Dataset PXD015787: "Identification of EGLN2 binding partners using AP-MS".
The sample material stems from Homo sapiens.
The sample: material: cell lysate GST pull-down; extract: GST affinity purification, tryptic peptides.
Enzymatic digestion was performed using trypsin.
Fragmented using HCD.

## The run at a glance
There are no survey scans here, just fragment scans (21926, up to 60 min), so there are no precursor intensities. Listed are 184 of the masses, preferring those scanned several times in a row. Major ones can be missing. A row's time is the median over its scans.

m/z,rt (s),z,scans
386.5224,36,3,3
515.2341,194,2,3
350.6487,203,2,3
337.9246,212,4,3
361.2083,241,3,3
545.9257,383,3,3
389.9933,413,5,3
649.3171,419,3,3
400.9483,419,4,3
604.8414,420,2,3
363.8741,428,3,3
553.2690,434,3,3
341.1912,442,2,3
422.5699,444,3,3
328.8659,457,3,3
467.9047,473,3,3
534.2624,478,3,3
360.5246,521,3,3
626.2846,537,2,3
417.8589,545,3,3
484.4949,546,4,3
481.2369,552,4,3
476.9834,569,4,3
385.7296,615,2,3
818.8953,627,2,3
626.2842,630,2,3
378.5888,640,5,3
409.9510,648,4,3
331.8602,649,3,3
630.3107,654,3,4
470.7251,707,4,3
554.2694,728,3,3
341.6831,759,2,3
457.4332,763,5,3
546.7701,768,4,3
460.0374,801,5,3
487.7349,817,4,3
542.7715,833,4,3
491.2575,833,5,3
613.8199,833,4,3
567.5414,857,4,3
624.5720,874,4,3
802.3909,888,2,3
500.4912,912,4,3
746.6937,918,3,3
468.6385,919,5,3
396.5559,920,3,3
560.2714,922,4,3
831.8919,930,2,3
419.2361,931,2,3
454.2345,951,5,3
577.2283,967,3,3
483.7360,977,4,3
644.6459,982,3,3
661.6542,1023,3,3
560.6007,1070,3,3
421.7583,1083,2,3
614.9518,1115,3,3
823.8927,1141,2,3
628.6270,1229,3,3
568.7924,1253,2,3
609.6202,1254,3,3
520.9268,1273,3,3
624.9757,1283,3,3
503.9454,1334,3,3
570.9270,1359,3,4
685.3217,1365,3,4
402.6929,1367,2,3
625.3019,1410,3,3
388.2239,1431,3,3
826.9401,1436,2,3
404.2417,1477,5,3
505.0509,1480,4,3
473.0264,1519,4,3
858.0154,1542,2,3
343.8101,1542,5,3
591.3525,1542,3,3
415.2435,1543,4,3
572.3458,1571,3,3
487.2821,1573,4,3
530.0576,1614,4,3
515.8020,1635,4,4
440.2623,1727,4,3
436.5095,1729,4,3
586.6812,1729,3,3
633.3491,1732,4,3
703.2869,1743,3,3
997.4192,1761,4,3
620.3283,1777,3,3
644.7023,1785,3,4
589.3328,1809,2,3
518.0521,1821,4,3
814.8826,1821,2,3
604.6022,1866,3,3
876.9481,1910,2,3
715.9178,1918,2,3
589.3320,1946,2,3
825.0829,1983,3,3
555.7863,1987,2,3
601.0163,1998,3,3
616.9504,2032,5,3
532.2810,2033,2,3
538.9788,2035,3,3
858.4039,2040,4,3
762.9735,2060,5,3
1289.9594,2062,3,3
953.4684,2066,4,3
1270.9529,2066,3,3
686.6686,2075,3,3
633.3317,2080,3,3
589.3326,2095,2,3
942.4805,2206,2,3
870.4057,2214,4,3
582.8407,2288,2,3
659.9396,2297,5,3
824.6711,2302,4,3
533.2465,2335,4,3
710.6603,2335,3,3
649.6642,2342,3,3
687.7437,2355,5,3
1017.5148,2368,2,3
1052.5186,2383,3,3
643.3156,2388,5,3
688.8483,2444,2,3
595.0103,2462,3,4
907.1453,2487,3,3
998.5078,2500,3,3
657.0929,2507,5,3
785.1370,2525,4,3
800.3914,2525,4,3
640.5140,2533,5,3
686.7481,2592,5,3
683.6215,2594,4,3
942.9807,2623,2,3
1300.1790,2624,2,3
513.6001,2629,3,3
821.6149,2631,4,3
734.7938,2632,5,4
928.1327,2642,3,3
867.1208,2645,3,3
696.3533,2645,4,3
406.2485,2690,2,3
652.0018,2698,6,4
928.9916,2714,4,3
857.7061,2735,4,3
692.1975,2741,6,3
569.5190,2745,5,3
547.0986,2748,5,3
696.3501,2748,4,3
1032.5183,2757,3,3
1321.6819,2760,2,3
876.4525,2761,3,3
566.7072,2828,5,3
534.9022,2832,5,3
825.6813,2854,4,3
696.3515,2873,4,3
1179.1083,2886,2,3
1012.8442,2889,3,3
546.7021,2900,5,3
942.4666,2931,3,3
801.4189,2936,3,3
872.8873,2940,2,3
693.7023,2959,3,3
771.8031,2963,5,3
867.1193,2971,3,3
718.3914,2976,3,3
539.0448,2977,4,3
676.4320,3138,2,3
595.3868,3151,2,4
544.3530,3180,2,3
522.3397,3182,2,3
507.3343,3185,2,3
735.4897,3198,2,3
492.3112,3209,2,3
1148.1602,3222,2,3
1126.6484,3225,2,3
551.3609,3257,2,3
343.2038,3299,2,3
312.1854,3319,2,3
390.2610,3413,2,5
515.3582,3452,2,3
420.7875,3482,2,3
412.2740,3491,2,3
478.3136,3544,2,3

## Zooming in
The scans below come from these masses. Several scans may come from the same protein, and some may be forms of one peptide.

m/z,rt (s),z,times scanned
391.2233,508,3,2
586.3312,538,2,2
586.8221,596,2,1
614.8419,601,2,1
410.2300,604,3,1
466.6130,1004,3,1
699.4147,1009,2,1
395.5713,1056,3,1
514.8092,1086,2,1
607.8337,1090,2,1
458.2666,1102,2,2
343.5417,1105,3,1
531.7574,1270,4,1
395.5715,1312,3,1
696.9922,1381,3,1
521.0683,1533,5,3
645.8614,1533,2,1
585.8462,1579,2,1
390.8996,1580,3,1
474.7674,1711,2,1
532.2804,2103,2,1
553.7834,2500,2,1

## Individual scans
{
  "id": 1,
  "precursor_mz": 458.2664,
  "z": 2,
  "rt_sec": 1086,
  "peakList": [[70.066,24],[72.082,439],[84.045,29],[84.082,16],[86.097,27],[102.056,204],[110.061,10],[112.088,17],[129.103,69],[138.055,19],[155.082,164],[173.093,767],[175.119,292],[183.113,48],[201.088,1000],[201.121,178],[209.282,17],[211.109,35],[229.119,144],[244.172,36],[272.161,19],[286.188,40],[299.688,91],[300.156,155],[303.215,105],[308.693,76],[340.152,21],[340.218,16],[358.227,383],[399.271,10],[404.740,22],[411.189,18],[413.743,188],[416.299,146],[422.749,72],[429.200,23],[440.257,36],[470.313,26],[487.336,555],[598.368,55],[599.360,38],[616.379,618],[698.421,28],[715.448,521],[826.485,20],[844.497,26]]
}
Labelled peaks: 175.119 y1 +R, 303.215 y2 +K, 416.299 y3 +L, 487.336 y4 +A, 244.172 y4++, 616.379 y5 +E, 308.693 y5++, 715.448 y6 +V, 358.227 y6++, 844.497 y7 +E, 422.749 y7++, 201.088 b2 +AE, 300.156 b3 +V, 429.200 b4 +E, 286.188 y2-NH3, 399.271 y3-NH3, 470.313 y4-NH3, 598.368 y5-H2O, 299.688 y5-H2O++, 698.421 y6-NH3, 826.485 y7-H2O, 413.743 y7-H2O++, 411.189 b4-H2O, 173.093 a2, 272.161 a3, 211.109 int EV-H2O, 229.119 int EV, 72.082 immonium V, 84.045 immonium E-H2O, 84.082 immonium K-NH3, 86.097 immonium L/I, 102.056 immonium E, 112.088 immonium R-NH3
Peptide matches:
#1 AEVEALKR | 99%
From: Prolyl hydroxylase EGLN2 (EGLN2, Q96KS0)

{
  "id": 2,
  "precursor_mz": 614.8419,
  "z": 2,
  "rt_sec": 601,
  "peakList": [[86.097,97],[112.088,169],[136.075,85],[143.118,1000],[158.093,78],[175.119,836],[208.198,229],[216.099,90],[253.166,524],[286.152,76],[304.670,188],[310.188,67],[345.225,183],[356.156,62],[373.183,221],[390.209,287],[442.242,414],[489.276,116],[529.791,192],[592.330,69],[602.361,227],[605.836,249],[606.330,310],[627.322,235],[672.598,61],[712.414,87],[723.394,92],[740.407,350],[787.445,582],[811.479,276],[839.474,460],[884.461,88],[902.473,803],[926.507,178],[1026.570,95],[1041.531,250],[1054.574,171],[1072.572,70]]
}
Labelled peaks: 175.119 y1 +R, 390.209 y3 +SQ, 489.276 y4 +V, 602.361 y5 +L, 787.445 y7 +GQ, 902.473 y8 +D, 529.791 y9++ +R, 442.242 b3 +(cam)-LRD, 627.322 b5 +GQ, 740.407 b6 +L, 839.474 b7 +V, 926.507 b8 +S, 1054.574 b9 +Q, 158.093 y1-NH3, 286.152 y2-NH3, 373.183 y3-NH3, 712.414 y6-H2O, 884.461 y8-H2O, 310.188 b2-NH3, 143.118 a1, 811.479 a7, 1026.570 a9, 605.836 prec-H2O++, 606.330 prec-NH3++, 216.099 int SQ, 86.097 immonium L/I, 112.088 immonium R-NH3
Peptide matches:
#1 (cam)-LRDGQLVSQR | 90%
From: Prolyl hydroxylase EGLN2 (EGLN2, Q96KS0)

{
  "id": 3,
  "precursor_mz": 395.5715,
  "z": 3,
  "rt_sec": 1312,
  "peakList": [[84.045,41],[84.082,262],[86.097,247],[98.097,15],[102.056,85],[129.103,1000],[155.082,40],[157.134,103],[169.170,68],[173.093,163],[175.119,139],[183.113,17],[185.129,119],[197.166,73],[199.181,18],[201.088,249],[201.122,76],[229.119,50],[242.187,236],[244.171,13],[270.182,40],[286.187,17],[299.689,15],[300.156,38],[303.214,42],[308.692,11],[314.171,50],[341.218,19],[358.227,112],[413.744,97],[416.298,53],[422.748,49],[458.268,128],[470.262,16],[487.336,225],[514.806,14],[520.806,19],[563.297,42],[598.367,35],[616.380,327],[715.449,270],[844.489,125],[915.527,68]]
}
Against scan 1, the neutral mass is about 269.17 Da heavier. Shared peaks include scan 1's y4, y4++, y5, y5++, y6, y6++, y7 and y7++. Shifted by that mass: scan 1's b2 to 470.262 (b4 here).
Labelled peaks: 175.119 y1 +R, 303.214 y2 +K, 416.298 y3 +L, 487.336 y4 +A, 244.171 y4++, 616.380 y5 +E, 308.692 y5++, 715.449 y6 +V, 358.227 y6++, 844.489 y7 +E, 422.748 y7++, 915.527 y8 +A, 458.268 y8++, 514.806 y9++ +L, 270.182 b2 +(cam)-VL, 341.218 b3 +A, 470.262 b4 +E, 286.187 y2-NH3, 598.367 y5-H2O, 299.689 y5-H2O++, 413.744 y7-H2O++, 129.103 a1, 242.187 a2, 157.134 int LA-CO, 173.093 int AE-CO, 185.129 int LA, 201.088 int AE, 201.122 int EV-CO, 229.119 int EV, 300.156 int AEV, 314.171 int LAE, 84.045 immonium E-H2O, 84.082 immonium K-NH3, 86.097 immonium L/I, 102.056 immonium E
Peptide matches:
#1 (cam)-VLAEVEALKR | 85%
From: Prolyl hydroxylase EGLN2 (EGLN2, Q96KS0)

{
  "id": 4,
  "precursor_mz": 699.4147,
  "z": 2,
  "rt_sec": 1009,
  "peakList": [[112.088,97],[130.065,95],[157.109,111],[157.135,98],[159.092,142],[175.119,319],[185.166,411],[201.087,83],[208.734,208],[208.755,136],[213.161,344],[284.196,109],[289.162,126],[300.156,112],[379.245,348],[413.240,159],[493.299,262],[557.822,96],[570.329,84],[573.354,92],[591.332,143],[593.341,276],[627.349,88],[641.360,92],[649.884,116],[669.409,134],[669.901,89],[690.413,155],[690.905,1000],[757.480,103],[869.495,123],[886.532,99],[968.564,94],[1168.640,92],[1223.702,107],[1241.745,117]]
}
Labelled peaks: 175.119 y1 +R, 289.162 y3 +GG, 573.354 y5 +KR, 757.480 y7 +AL, 379.245 y7++, 886.532 y8 +E, 493.299 y9++ +V, 557.822 y10++ +E, 593.341 y11++ +A, 649.884 y12++ +L, 213.161 b2 +VL, 284.196 b3 +A, 413.240 b4 +E, 641.360 b6 +VE, 1223.702 b12, 157.109 y1-H2O, 669.409 y6-NH3, 869.495 y8-NH3, 968.564 y9-NH3, 1168.640 y11-NH3, 185.166 a2, 690.413 prec-H2O++, 690.905 prec-NH3++, 201.087 int AE, 300.156 int AEV, 112.088 immonium R-NH3
Peptide matches:
#1 VLAEVEALKRGGR | 99%
From: Prolyl hydroxylase EGLN2 (EGLN2, Q96KS0)

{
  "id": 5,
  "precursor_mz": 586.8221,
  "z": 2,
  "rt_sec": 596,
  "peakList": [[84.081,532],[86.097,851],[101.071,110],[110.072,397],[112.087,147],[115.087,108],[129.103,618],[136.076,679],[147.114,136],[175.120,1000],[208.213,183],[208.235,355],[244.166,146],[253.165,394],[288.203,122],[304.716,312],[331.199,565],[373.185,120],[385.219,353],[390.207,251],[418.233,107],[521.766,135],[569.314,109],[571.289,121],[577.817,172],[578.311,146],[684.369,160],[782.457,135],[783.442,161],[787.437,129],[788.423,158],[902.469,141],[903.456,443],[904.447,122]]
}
Compared with scan 2, this peptide measures about 56.04 Da lighter. Shared peaks include scan 2's y1 and y3. Shifted by that mass: scan 2's b5 to 571.289, b6 to 684.369, b7 to 783.442.
Labelled peaks: 175.120 y1 +R, 390.207 y3 +SQ, 788.423 y7, 903.456 y8 +D, 385.219 b3 +LRD, 571.289 b5 +GQ(deam), 684.369 b6 +L, 783.442 b7 +V, 373.185 y3-NH3, 521.766 y9-NH3++, 253.165 b2-NH3, 577.817 prec-H2O++, 578.311 prec-NH3++, 86.097 immonium L/I, 101.071 immonium Q, 112.087 immonium R-NH3
Peptide matches:
#1 LRDGQ(deam)LVSQR | 95%
From: Prolyl hydroxylase EGLN2 (EGLN2, Q96KS0)

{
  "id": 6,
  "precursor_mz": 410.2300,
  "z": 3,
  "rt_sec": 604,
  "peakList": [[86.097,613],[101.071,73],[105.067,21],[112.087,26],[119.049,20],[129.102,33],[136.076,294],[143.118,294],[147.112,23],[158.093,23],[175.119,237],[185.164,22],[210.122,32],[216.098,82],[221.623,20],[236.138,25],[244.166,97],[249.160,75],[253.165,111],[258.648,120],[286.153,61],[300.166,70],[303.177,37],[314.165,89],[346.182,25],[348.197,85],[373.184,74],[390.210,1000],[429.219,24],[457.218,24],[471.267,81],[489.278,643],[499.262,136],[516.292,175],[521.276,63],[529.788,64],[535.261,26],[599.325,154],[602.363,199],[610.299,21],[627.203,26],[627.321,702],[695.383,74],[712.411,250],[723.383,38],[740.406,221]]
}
Same neutral mass as scan 2, in a different charge state and at about the same time. Shared peaks include scan 2's b5, b6, y1, y3, y4, y5 and y9++.
Labelled peaks: 175.119 y1 +R, 303.177 y2 +Q, 390.210 y3 +S, 489.278 y4 +V, 602.363 y5 +L, 529.788 y9++, 221.623 b3++ +(cam)-LRD, 499.262 b4 +G, 627.321 b5 +Q, 314.165 b5++, 740.406 b6 +L, 158.093 y1-NH3, 286.153 y2-NH3, 373.184 y3-NH3, 471.267 y4-H2O, 236.138 y4-H2O++, 712.411 y6-H2O, 521.276 y9-NH3++, 610.299 b5-NH3, 723.383 b6-NH3, 143.118 a1, 599.325 a5, 216.098 int SQ, 457.218 int RDGQ, 86.097 immonium L/I, 101.071 immonium Q, 112.087 immonium R-NH3
Peptide matches:
#1 (cam)-LRDGQLVSQR | 80%
#2 LRD(cam)GQLVSQR | 5%
The peaks do not settle the modification site.
From: Prolyl hydroxylase EGLN2 (EGLN2, Q96KS0)

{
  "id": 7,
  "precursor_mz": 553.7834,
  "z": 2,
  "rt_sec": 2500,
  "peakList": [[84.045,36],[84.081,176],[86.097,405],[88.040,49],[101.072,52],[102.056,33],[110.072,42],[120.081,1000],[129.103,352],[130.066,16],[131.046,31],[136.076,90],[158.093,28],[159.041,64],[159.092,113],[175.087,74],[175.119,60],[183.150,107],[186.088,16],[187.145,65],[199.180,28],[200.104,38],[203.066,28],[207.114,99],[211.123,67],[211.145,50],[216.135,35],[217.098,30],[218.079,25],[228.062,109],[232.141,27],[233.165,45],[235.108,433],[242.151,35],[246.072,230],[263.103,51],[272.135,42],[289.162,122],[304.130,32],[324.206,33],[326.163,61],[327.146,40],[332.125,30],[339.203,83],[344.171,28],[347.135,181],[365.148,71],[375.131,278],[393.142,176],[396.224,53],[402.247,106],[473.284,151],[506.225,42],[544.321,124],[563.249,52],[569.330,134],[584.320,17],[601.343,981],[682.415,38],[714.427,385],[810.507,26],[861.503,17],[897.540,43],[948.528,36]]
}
Labelled peaks: 175.119 y1 +R, 232.141 y2 +G, 289.162 y3 +G, 402.247 y4 +L, 473.284 y5 +A, 544.321 y6 +A, 601.343 y7 +G, 714.427 y8 +L, 861.503 y9 +F, 948.528 y10 +S, 159.041 b1 +(carb)-D, 246.072 b2 +S, 393.142 b3 +F, 506.225 b4 +L, 563.249 b5 +G, 158.093 y1-NH3, 272.135 y3-NH3, 584.320 y7-NH3, 228.062 b2-H2O, 375.131 b3-H2O, 131.046 a1, 218.079 a2, 365.148 a3, 200.104 int GAA, 207.114 int SF-CO, 217.098 int SF-H2O, 235.108 int SF, 242.151 int LGA, 86.097 immonium L/I, 88.040 immonium D, 120.081 immonium F
Peptide matches:
#1 (carb)-DSFLGAALGGR | 85%
From: Prolyl hydroxylase EGLN2 (EGLN2, Q96KS0)

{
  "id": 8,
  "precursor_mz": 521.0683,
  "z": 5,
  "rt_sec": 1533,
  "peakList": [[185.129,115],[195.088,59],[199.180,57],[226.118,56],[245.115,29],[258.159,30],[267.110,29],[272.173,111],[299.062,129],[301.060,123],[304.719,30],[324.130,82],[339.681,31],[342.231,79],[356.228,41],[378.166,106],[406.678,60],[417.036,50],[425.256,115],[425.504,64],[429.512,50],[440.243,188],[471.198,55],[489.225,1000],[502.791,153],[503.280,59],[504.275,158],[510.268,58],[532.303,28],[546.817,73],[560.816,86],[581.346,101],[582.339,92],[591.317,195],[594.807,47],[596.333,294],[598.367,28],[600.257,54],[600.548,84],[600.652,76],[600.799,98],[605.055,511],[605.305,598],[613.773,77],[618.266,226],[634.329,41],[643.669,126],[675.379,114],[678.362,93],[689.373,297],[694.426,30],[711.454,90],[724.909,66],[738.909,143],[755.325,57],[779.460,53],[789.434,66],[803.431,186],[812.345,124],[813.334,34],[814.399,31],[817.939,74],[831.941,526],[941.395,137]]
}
Labelled peaks: 489.225 y4, 245.115 y4++, 618.266 y5 +E, 755.325 y6 +H, 378.166 y6++, 812.345 y7 +G, 406.678 y7++, 941.395 y8 +E, 471.198 y8++, 613.773 y10++ +WV, 185.129 b2 +AI, 532.303 b10++, 596.333 b11++ +Q, 600.257 y5-H2O, 324.130 int EGH
Peptide matches:
#1 AIPPRSIRGDQIAWVEGHEPGC(cam)R | 90%
From: Prolyl hydroxylase EGLN2 (EGLN2, Q96KS0)

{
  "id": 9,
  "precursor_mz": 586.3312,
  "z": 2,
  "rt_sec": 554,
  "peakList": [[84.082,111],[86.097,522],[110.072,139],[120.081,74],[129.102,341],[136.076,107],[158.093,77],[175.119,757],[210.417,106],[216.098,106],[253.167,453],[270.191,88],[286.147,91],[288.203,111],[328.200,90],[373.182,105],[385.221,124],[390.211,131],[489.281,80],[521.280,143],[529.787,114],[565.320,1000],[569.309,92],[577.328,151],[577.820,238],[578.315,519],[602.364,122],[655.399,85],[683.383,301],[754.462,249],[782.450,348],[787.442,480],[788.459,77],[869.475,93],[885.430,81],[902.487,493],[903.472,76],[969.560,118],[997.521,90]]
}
Relative to scan 2, the neutral mass is about 57.02 Da lighter. Recurring here: that scan's y1, y3, y4, y5, y7 and y9++. Shifted by that mass: that scan's b3 to 385.221, b6 to 683.383, b7 to 782.450, b8 to 869.475.
Labelled peaks: 175.119 y1 +R, 390.211 y3 +SQ, 489.281 y4 +V, 602.364 y5 +L, 787.442 y7 +GQ, 529.787 y9++ +RD, 270.191 b2 +LR, 385.221 b3 +D, 683.383 b6 +GQL, 782.450 b7 +V, 869.475 b8 +S, 158.093 y1-NH3, 286.147 y2-NH3, 373.182 y3-NH3, 885.430 y8-NH3, 521.280 y9-NH3++, 253.167 b2-NH3, 754.462 a7, 577.328 prec-H2O++, 577.820 prec-NH3++, 216.098 int SQ, 86.097 immonium L/I
Peptide matches:
#1 LRDGQLVSQR | 99%
From: Prolyl hydroxylase EGLN2 (EGLN2, Q96KS0)

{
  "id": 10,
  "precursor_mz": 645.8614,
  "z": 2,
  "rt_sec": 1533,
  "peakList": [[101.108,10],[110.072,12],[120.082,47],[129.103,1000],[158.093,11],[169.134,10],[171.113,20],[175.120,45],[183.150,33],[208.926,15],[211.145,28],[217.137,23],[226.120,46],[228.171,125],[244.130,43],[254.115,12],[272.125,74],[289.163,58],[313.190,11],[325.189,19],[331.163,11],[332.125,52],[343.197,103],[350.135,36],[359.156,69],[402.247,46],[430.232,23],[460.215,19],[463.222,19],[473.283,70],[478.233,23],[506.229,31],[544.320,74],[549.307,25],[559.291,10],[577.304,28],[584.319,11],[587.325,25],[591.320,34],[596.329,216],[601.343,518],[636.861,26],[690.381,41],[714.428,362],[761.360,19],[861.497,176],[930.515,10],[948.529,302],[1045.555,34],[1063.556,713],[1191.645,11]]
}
Relative to scan 7, this peptide measures about 184.16 Da heavier. Recurring here: that scan's y3, y4, y5, y6, y7, y8, y9 and y10. Moved by the same mass: that scan's b1 to 343.197 (b3 here), b2 to 430.232 (b4 here), b3 to 577.304 (b5 here), b4 to 690.381 (b6 here).
Labelled peaks: 175.120 y1 +R, 289.163 y3 +GG, 402.247 y4 +L, 473.283 y5 +A, 544.320 y6 +A, 601.343 y7 +G, 714.428 y8 +L, 861.497 y9 +F, 948.529 y10 +S, 1063.556 y11 +D, 1191.645 y12 +K, 596.329 y12++, 228.171 b2 +VK, 343.197 b3 +D, 430.232 b4 +S, 577.304 b5 +F, 690.381 b6 +L, 158.093 y1-NH3, 584.319 y7-NH3, 930.515 y10-H2O, 1045.555 y11-H2O, 587.325 y12-H2O++, 211.145 b2-NH3, 325.189 b3-H2O, 559.291 b5-H2O, 549.307 a5, 636.861 prec-H2O++, 171.113 int LG, 244.130 int KD, 313.190 int LGAA, 331.163 int KDS, 332.125 int DSF-H2O, 350.135 int DSF, 463.222 int DSFL, 478.233 int KDSF, 101.108 immonium K, 120.082 immonium F
Peptide matches:
#1 VKDSFLGAALGGR | 99%
From: Prolyl hydroxylase EGLN2 (EGLN2, Q96KS0)

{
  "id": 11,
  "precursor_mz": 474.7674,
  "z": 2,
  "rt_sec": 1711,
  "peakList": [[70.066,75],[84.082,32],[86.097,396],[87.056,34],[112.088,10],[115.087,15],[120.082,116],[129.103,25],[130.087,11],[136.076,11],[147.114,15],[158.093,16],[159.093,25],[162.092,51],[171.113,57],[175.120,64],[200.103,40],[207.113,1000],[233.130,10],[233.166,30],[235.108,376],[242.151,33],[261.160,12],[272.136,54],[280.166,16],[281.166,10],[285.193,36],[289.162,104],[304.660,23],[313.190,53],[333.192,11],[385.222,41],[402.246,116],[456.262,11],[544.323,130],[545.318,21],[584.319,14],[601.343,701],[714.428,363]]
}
Against scan 10, this peptide measures about 342.19 Da lighter. Recurring here: that scan's y1, y3, y4, y6, y7 and y8. Shifted by that mass: that scan's b5 to 235.108 (b2 here).
Labelled peaks: 175.120 y1 +R, 289.162 y3 +GG, 402.246 y4 +L, 544.323 y6 +AA, 601.343 y7 +G, 714.428 y8 +L, 235.108 b2 +SF, 158.093 y1-NH3, 272.136 y3-NH3, 385.222 y4-NH3, 456.262 y5-NH3, 584.319 y7-NH3, 207.113 a2, 171.113 int LG, 200.103 int GAA, 233.166 int FL-CO, 242.151 int LGA, 261.160 int FL, 313.190 int LGAA, 86.097 immonium L/I, 112.088 immonium R-NH3, 120.082 immonium F
Peptide matches:
#1 SFLGAALGGR | 99%
From: Prolyl hydroxylase EGLN2 (EGLN2, Q96KS0)

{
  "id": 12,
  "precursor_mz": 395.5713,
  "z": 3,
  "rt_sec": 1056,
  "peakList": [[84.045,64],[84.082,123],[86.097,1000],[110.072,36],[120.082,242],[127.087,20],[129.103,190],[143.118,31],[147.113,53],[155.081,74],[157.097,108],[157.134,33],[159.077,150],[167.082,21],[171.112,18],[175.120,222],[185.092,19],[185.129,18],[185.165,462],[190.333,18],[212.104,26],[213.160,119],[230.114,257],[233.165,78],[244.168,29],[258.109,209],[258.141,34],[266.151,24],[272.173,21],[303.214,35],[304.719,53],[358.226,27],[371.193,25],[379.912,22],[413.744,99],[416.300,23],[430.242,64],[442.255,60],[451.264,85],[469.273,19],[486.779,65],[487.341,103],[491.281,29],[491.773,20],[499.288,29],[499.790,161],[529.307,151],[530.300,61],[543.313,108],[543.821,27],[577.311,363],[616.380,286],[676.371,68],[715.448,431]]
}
The same precursor as scan 3, but 4 min earlier. A modification may sit on another residue here, which would move the fragments between the two sites. Recurring here: scan 3's y1, y2, y3, y4, y4++, y5, y6 and y6++.
Labelled peaks: 175.120 y1 +R, 303.214 y2 +K, 416.300 y3 +L, 487.341 y4 +A, 244.168 y4++, 616.380 y5 +E, 715.448 y6 +V, 358.226 y6++, 451.264 y7++ +E(cam), 486.779 y8++ +A, 543.313 y9++ +L, 213.160 b2 +VL, 442.255 y7-H2O++, 185.165 a2, 157.134 int LA-CO, 185.129 int LA, 230.114 int AE(cam)-CO, 258.109 int AE(cam), 371.193 int LAE(cam), 84.045 immonium E-H2O, 84.082 immonium K-NH3, 86.097 immonium L/I
Peptide matches:
#1 VLAE(cam)VEALKR | 90%
From: Prolyl hydroxylase EGLN2 (EGLN2, Q96KS0)

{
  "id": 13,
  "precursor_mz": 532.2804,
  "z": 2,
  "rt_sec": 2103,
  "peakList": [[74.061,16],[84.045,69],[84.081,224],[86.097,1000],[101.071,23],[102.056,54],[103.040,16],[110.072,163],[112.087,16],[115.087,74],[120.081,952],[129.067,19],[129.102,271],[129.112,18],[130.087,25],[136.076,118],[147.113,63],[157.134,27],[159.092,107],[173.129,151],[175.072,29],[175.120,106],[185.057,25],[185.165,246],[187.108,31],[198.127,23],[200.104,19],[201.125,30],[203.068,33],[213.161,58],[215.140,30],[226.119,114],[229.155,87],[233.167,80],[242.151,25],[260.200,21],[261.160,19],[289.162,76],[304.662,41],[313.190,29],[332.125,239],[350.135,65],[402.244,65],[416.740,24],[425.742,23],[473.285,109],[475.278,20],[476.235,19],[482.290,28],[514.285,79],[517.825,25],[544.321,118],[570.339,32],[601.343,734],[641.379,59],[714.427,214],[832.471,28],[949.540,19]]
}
Compared with scan 7, the neutral mass is about 43.01 Da lighter. Recurring here: that scan's y1, y3, y4, y5, y6, y7 and y8. Shifted by that mass: scan 7's b2 to 203.068, b3 to 350.135.
Labelled peaks: 175.120 y1 +R, 289.162 y3 +GG, 402.244 y4 +L, 473.285 y5 +A, 544.321 y6 +A, 601.343 y7 +G, 714.427 y8 +L, 203.068 b2 +DS, 350.135 b3 +F, 185.057 b2-H2O, 332.125 b3-H2O, 175.072 a2, 101.071 int GA-CO, 129.067 int GA, 200.104 int GAA, 233.167 int FL-CO, 242.151 int LGA, 261.160 int FL, 313.190 int LGAA, 86.097 immonium L/I, 112.087 immonium R-NH3, 120.081 immonium F, 129.112 immonium R
Peptide matches:
#1 DSFLGAALGGR | 99%
From: Prolyl hydroxylase EGLN2 (EGLN2, Q96KS0)

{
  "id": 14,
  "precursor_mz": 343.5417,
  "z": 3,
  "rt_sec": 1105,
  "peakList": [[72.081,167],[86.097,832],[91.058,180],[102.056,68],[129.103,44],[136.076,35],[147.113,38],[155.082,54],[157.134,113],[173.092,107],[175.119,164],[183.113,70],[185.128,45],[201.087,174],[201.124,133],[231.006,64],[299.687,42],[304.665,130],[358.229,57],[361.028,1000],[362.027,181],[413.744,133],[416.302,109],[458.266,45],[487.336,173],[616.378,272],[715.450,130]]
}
Relative to scan 1, the neutral mass is about 113.09 Da heavier. The peaks in common include scan 1's y1, y3, y4, y5, y6 and y6++.
Labelled peaks: 175.119 y1 +R, 416.302 y3 +LK, 487.336 y4 +A, 616.378 y5 +E, 715.450 y6 +V, 358.229 y6++, 458.266 y8++ +AE, 185.128 b2 +LA, 299.687 y5-H2O++, 413.744 y7-H2O++, 157.134 a2, 173.092 int AE-CO, 201.087 int AE, 72.081 immonium V, 86.097 immonium L/I, 102.056 immonium E
Peptide matches:
#1 LAEVEALKR | 99%
From: Prolyl hydroxylase EGLN2 (EGLN2, Q96KS0)

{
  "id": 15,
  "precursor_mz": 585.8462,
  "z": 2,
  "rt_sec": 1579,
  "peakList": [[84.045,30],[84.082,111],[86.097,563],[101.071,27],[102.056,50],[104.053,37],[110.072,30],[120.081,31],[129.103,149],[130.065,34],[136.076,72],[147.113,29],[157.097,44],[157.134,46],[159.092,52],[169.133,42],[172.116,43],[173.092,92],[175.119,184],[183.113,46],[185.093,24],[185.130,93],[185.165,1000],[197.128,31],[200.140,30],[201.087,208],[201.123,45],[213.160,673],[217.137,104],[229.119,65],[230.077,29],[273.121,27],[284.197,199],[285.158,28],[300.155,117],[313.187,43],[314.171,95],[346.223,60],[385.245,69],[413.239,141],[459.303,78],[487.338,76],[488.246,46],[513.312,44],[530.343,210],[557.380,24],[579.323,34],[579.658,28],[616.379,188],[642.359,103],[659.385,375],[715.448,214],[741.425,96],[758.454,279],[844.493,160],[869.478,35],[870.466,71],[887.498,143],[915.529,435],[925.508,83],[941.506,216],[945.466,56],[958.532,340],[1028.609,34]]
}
Compared with scan 4, this peptide measures about 227.14 Da lighter. The peaks in common include that scan's b2, b3, b4 and y1. Moved by the same mass: scan 4's y5 to 346.223 (y2 here), y7 to 530.343 (y4 here), y8 to 659.385 (y5 here).
Labelled peaks: 175.119 y1 +R, 346.223 y2 +K(carb), 459.303 y3 +L, 530.343 y4 +A, 659.385 y5 +E, 758.454 y6 +V, 887.498 y7 +E, 958.532 y8 +A, 213.160 b2 +VL, 284.197 b3 +A, 413.239 b4 +E, 513.312 y4-NH3, 642.359 y5-NH3, 741.425 y6-NH3, 869.478 y7-H2O, 870.466 y7-NH3, 941.506 y8-NH3, 185.165 a2, 385.245 a4, 157.134 int LA-CO, 173.092 int AE-CO, 185.130 int LA, 201.087 int AE, 201.123 int EV-CO, 229.119 int EV, 300.155 int AEV, 314.171 int LAE, 84.045 immonium E-H2O, 86.097 immonium L/I, 102.056 immonium E
Peptide matches:
#1 VLAEVEALK(carb)R | 90%
From: Prolyl hydroxylase EGLN2 (EGLN2, Q96KS0)

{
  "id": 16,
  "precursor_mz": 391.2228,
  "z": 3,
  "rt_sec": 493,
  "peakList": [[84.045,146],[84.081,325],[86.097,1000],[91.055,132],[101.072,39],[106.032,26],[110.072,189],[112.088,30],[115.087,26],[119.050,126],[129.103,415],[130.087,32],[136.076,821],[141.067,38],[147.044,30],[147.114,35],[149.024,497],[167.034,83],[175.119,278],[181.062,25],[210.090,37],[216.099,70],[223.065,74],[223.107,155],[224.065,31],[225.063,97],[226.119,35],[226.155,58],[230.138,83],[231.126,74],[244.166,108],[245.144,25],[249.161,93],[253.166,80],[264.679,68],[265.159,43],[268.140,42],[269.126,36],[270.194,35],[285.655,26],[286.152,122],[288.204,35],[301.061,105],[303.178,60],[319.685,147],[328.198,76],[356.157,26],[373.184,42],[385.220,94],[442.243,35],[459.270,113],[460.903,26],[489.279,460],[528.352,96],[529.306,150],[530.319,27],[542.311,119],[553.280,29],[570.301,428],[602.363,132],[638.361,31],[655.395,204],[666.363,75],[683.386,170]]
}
The same neutral mass as scan 9, at another charge. Recurring here: scan 9's b2, b3, b6, y1, y4 and y5.
Labelled peaks: 175.119 y1 +R, 303.178 y2 +Q, 489.279 y4 +VS, 245.144 y4++, 602.363 y5 +L, 270.194 b2 +LR, 385.220 b3 +D, 442.243 b4 +G, 570.301 b5 +Q, 285.655 b5++, 683.386 b6 +L, 286.152 y2-NH3, 373.184 y3-NH3, 253.166 b2-NH3, 553.280 b5-NH3, 666.363 b6-NH3, 542.311 a5, 655.395 a6, 84.045 immonium Q-NH3, 86.097 immonium L/I, 101.072 immonium Q, 112.088 immonium R-NH3
Peptide matches:
#1 LRDGQLVSQR | 99%
From: Prolyl hydroxylase EGLN2 (EGLN2, Q96KS0)

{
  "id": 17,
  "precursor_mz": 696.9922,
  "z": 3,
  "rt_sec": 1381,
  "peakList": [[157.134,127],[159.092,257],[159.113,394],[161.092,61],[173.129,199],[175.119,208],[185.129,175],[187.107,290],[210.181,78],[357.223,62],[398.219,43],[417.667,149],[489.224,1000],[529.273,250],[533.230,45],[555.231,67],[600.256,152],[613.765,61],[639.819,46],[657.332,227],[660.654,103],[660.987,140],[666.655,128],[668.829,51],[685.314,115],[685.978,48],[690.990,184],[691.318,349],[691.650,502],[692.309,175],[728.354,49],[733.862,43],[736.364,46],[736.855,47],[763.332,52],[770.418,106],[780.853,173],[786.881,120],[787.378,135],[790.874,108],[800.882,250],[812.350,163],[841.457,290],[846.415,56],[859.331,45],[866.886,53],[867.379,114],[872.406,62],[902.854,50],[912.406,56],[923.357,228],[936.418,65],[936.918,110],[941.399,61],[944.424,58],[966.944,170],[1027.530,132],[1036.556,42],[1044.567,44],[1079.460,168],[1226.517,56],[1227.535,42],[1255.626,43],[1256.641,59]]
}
Labelled peaks: 175.119 y1 +R, 489.224 y4 +PGC(cam), 812.350 y7 +GHE, 780.853 y13++, 866.886 y15++ +GD, 357.223 b3 +SIR, 529.273 b5 +GD, 657.332 b6 +Q, 770.418 b7 +I, 841.457 b8 +A, 1027.530 b9 +W, 736.364 b13++, 800.882 b14++ +E, 600.256 y5-H2O, 936.418 y16-NH3++, 173.129 a2, 690.990 prec-H2O+++, 691.318 prec-NH3+++, 157.134 int IA-CO, 185.129 int IA, 159.092 immonium W, 691.650 prec-NH3+++ iso1, 936.918 y16-NH3++ iso1
Peptide matches:
#1 SIRGDQIAWVEGHEPGC(cam)R + a sodium ion in place of a proton (+21.982 Da) (site open) | 90%
From: Prolyl hydroxylase EGLN2 (EGLN2, Q96KS0)

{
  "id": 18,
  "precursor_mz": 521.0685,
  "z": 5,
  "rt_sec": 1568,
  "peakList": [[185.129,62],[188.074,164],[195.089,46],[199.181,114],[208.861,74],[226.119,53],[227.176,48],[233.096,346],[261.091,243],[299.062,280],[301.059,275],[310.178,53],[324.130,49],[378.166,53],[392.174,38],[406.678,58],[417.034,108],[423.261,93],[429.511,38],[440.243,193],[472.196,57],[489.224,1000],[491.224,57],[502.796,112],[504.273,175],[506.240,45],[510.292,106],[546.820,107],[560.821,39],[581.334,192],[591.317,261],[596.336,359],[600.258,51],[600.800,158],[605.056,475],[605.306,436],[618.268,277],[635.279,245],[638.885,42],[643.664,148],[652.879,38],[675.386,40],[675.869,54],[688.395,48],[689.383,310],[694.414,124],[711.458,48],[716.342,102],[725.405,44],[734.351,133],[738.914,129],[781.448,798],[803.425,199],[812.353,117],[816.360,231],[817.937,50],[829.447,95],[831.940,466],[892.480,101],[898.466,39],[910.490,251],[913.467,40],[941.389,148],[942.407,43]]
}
Same precursor as scan 8. Shared peaks include that scan's b2, b11++, y4, y5, y6++, y7, y7++ and y8.
Labelled peaks: 392.174 y3 +GC(cam)R, 489.224 y4 +P, 618.268 y5 +E, 378.166 y6++ +H, 812.353 y7 +G, 406.678 y7++, 941.389 y8 +E, 185.129 b2 +AI, 596.336 b11++, 652.879 b12++ +I, 688.395 b13++ +A, 781.448 b14++ +W, 188.074 y3-NH3++, 472.196 y4-NH3, 600.258 y5-H2O, 324.130 int EGH
Peptide matches:
#1 AIPPRSIRGDQIAWVEGHEPGC(cam)R | 99%
From: Prolyl hydroxylase EGLN2 (EGLN2, Q96KS0)

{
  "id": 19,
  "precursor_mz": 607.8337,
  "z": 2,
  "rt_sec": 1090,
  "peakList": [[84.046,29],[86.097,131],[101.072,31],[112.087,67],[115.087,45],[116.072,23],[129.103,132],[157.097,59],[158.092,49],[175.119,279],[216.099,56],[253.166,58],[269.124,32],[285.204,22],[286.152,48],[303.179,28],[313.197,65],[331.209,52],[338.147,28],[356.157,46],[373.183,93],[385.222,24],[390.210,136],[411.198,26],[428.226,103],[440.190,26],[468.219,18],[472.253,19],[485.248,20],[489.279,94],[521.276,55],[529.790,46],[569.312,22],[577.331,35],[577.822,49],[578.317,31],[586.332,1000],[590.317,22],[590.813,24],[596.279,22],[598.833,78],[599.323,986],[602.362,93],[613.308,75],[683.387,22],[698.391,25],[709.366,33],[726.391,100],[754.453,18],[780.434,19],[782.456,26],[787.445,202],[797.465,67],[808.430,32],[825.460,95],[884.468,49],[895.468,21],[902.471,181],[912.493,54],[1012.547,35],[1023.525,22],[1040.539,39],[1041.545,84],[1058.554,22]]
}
Relative to scan 2, this peptide measures about 14.02 Da lighter. Recurring here: scan 2's y1, y3, y4, y5, y7, y8 and y9++. Shifted by that mass: that scan's b3 to 428.226, b5 to 613.308, b6 to 726.391, b7 to 825.460, b8 to 912.493.
Labelled peaks: 175.119 y1 +R, 303.179 y2 +Q, 390.210 y3 +S, 489.279 y4 +V, 602.362 y5 +L, 787.445 y7 +GQ, 902.471 y8 +D, 529.790 y9++ +R, 157.097 b1 +(carb)-L, 313.197 b2 +R, 428.226 b3 +D, 485.248 b4 +G, 613.308 b5 +Q, 726.391 b6 +L, 825.460 b7 +V, 912.493 b8 +S, 158.092 y1-NH3, 286.152 y2-NH3, 373.183 y3-NH3, 472.253 y4-NH3, 385.222 y7-H2O++, 884.468 y8-H2O, 1041.545 y9-NH3, 521.276 y9-NH3++, 411.198 b3-NH3, 468.219 b4-NH3, 596.279 b5-NH3, 709.366 b6-NH3, 808.430 b7-NH3, 895.468 b8-NH3, 1023.525 b9-NH3, 129.103 a1, 285.204 a2, 698.391 a6, 797.465 a7, 598.833 prec-H2O++, 599.323 prec-NH3++, 216.099 int SQ, 84.046 immonium Q-NH3, 86.097 immonium L/I, 101.072 immonium Q, 112.087 immonium R-NH3
Peptide matches:
#1 (carb)-LRDGQLVSQR | 90%
From: Prolyl hydroxylase EGLN2 (EGLN2, Q96KS0)

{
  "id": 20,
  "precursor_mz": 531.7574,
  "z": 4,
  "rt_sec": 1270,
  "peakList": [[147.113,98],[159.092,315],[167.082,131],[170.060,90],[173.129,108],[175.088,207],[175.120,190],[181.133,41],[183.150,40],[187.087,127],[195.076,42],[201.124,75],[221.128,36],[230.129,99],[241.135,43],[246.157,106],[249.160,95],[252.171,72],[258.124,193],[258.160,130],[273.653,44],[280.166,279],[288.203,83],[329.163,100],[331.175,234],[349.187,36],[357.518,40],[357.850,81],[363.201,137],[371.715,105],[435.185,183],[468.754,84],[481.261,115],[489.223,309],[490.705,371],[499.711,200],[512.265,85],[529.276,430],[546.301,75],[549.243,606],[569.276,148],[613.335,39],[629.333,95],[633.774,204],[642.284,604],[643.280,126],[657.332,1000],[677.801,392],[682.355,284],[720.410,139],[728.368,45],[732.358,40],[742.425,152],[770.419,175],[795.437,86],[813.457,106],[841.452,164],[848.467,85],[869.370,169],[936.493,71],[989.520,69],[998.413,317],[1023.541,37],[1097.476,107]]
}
Compared with scan 17, this peptide measures about 35.05 Da heavier. Shared peaks include scan 17's b5, b6, b7, b8, y1 and y4.
Labelled peaks: 175.120 y1 +R, 489.223 y4 +PGC(cam), 869.370 y7 +GH(cam)E, 435.185 y7++, 998.413 y8 +E, 499.711 y8++, 1097.476 y9 +V, 549.243 y9++, 642.284 y10++ +W, 677.801 y11++ +A, 201.124 b2 +SI, 529.276 b5 +RGD, 657.332 b6 +Q, 770.419 b7 +I, 841.452 b8 +A, 490.705 y8-H2O++, 633.774 y10-NH3++, 173.129 a2, 629.333 a6, 742.425 a7, 813.457 a8, 230.129 int AW-CO, 258.124 int AW, 159.092 immonium W
Peptide matches:
#1 SIRGDQIAWVEGH(cam)EPGC(cam)R | 50%
#2 SIRGDQIAWVEGHE(cam)PGC(cam)R | 25%
The peaks do not settle the modification site.
From: Prolyl hydroxylase EGLN2 (EGLN2, Q96KS0), if the peptide is right

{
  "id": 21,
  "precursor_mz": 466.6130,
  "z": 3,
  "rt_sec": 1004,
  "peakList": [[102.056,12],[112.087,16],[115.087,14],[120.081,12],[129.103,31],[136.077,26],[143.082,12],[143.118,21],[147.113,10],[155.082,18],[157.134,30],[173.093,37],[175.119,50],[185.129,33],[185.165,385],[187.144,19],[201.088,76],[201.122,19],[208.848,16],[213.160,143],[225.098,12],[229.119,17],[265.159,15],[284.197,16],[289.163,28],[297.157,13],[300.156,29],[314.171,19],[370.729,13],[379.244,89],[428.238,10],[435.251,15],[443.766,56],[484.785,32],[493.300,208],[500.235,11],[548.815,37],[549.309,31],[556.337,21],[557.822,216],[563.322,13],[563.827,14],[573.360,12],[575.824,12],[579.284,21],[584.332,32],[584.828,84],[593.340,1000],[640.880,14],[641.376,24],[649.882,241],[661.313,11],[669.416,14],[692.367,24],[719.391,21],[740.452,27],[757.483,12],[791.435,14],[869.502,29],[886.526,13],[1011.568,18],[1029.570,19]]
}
Same neutral mass as scan 4, in a different charge state and at about the same time. The peaks in common include scan 4's y5, y7, y7++, y8, y9++, y10++, y11++ and y12++.
Labelled peaks: 175.119 y1 +R, 289.163 y3 +GG, 573.360 y5 +KR, 757.483 y7 +AL, 379.244 y7++, 886.526 y8 +E, 443.766 y8++, 493.300 y9++ +V, 557.822 y10++ +E, 593.340 y11++ +A, 649.882 y12++ +L, 213.160 b2 +VL, 284.197 b3 +A, 428.238 y4-NH3, 556.337 y5-NH3, 669.416 y6-NH3, 740.452 y7-NH3, 370.729 y7-NH3++, 869.502 y8-NH3, 435.251 y8-NH3++, 484.785 y9-NH3++, 548.815 y10-H2O++, 549.309 y10-NH3++, 584.332 y11-H2O++, 584.828 y11-NH3++, 640.880 y12-H2O++, 641.376 y12-NH3++, 185.165 a2, 157.134 int LA-CO, 173.093 int AE-CO, 185.129 int LA, 201.088 int AE, 201.122 int EV-CO, 229.119 int EV, 300.156 int AEV, 314.171 int LAE, 102.056 immonium E, 112.087 immonium R-NH3
Peptide matches:
#1 VLAEVEALKRGGR | 99%
From: Prolyl hydroxylase EGLN2 (EGLN2, Q96KS0)

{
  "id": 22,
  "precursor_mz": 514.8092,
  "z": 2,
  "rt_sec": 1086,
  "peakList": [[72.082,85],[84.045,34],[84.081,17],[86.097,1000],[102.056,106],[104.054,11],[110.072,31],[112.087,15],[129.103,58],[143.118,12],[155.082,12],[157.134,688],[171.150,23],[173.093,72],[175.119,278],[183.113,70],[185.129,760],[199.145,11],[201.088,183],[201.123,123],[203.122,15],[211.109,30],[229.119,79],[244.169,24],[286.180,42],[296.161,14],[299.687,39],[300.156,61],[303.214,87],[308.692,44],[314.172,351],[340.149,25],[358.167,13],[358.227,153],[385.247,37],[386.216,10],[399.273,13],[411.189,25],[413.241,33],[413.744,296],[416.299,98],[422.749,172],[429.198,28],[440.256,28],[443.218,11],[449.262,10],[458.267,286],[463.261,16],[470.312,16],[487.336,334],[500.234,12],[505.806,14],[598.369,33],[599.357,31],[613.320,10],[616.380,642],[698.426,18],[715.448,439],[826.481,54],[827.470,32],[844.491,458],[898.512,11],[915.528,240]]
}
Same neutral mass as scan 14, at another charge and at about the same time. Recurring here: scan 14's b2, y1, y3, y4, y5, y6, y6++ and y8++.
Labelled peaks: 175.119 y1 +R, 303.214 y2 +K, 416.299 y3 +L, 487.336 y4 +A, 244.169 y4++, 616.380 y5 +E, 308.692 y5++, 715.448 y6 +V, 358.227 y6++, 844.491 y7 +E, 422.749 y7++, 915.528 y8 +A, 458.267 y8++, 185.129 b2 +LA, 314.172 b3 +E, 413.241 b4 +V, 613.320 b6 +EA, 399.273 y3-NH3, 470.312 y4-NH3, 598.369 y5-H2O, 599.357 y5-NH3, 299.687 y5-H2O++, 698.426 y6-NH3, 826.481 y7-H2O, 827.470 y7-NH3, 413.744 y7-H2O++, 449.262 y8-H2O++, 296.161 b3-H2O, 157.134 a2, 286.180 a3, 385.247 a4, 505.806 prec-H2O++, 173.093 int AE-CO, 201.088 int AE, 201.123 int EV-CO, 211.109 int EV-H2O, 229.119 int EV, 300.156 int AEV, 429.198 int AEVE, 72.082 immonium V, 84.045 immonium E-H2O, 84.081 immonium K-NH3, 86.097 immonium L/I, 102.056 immonium E, 112.087 immonium R-NH3
Peptide matches:
#1 LAEVEALKR | 99%
From: Prolyl hydroxylase EGLN2 (EGLN2, Q96KS0)

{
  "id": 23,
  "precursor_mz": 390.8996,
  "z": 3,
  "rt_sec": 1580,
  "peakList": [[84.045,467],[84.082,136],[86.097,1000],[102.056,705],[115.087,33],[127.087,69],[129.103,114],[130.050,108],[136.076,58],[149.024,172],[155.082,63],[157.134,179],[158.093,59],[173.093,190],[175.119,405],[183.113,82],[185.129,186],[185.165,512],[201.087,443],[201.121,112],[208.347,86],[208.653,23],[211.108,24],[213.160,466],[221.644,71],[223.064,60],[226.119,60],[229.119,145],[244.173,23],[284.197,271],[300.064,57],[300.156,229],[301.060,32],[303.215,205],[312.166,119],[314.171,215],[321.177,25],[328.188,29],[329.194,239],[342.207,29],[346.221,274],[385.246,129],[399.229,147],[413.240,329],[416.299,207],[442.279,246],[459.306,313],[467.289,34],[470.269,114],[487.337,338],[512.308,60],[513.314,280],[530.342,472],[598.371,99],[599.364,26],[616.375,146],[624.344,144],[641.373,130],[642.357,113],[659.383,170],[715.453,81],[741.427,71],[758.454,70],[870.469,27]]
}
Same neutral mass and time as scan 15, whose b2, b3, b4, y2, y3, y4, y5 and y6 are here too. So it is probably the same peptide, though this scan can't settle it alone.
Labelled peaks: nothing assigned
Peptide matches: unknown

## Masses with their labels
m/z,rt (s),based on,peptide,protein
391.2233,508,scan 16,LRDGQLVSQR,EGLN2
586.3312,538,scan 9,LRDGQLVSQR,EGLN2
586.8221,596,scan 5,LRDGQ(deam)LVSQR,EGLN2
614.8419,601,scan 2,(cam)-LRDGQLVSQR,EGLN2
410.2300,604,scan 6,(cam)-LRDGQLVSQR (site uncertain),EGLN2
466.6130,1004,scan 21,VLAEVEALKRGGR,EGLN2
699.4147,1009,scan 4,VLAEVEALKRGGR,EGLN2
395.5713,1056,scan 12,VLAE(cam)VEALKR,EGLN2
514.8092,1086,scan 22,LAEVEALKR,EGLN2
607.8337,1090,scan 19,(carb)-LRDGQLVSQR,EGLN2
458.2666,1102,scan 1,AEVEALKR,EGLN2
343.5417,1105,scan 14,LAEVEALKR,EGLN2
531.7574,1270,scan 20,SIRGDQIAWVEGH(cam)EPGC(cam)R (uncertain),"EGLN2, if the peptide is right"
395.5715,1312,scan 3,(cam)-VLAEVEALKR,EGLN2
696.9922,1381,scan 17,"SIRGDQIAWVEGHEPGC(cam)R and a sodium ion in place of a proton (+21.982 Da), position not fixed by the fragments",EGLN2
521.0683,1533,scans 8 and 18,AIPPRSIRGDQIAWVEGHEPGC(cam)R,EGLN2
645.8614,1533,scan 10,VKDSFLGAALGGR,EGLN2
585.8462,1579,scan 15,VLAEVEALK(carb)R,EGLN2
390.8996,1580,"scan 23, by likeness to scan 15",VLAEVEALK(carb)R,EGLN2
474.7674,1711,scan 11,SFLGAALGGR,EGLN2
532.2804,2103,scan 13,DSFLGAALGGR,EGLN2
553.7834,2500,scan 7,(carb)-DSFLGAALGGR,EGLN2

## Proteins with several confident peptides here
- Scans 1, 2, 3, 4, 5, 6, 7, 8, 9, 10, 11, 12, 13, 14, 15, 16, 17, 18, 19, 21 and 22: 10 peptides of Prolyl hydroxylase EGLN2 (EGLN2, Q96KS0). These scans cover residues 193-251 of its 407 residues. Scan 20 may belong here too.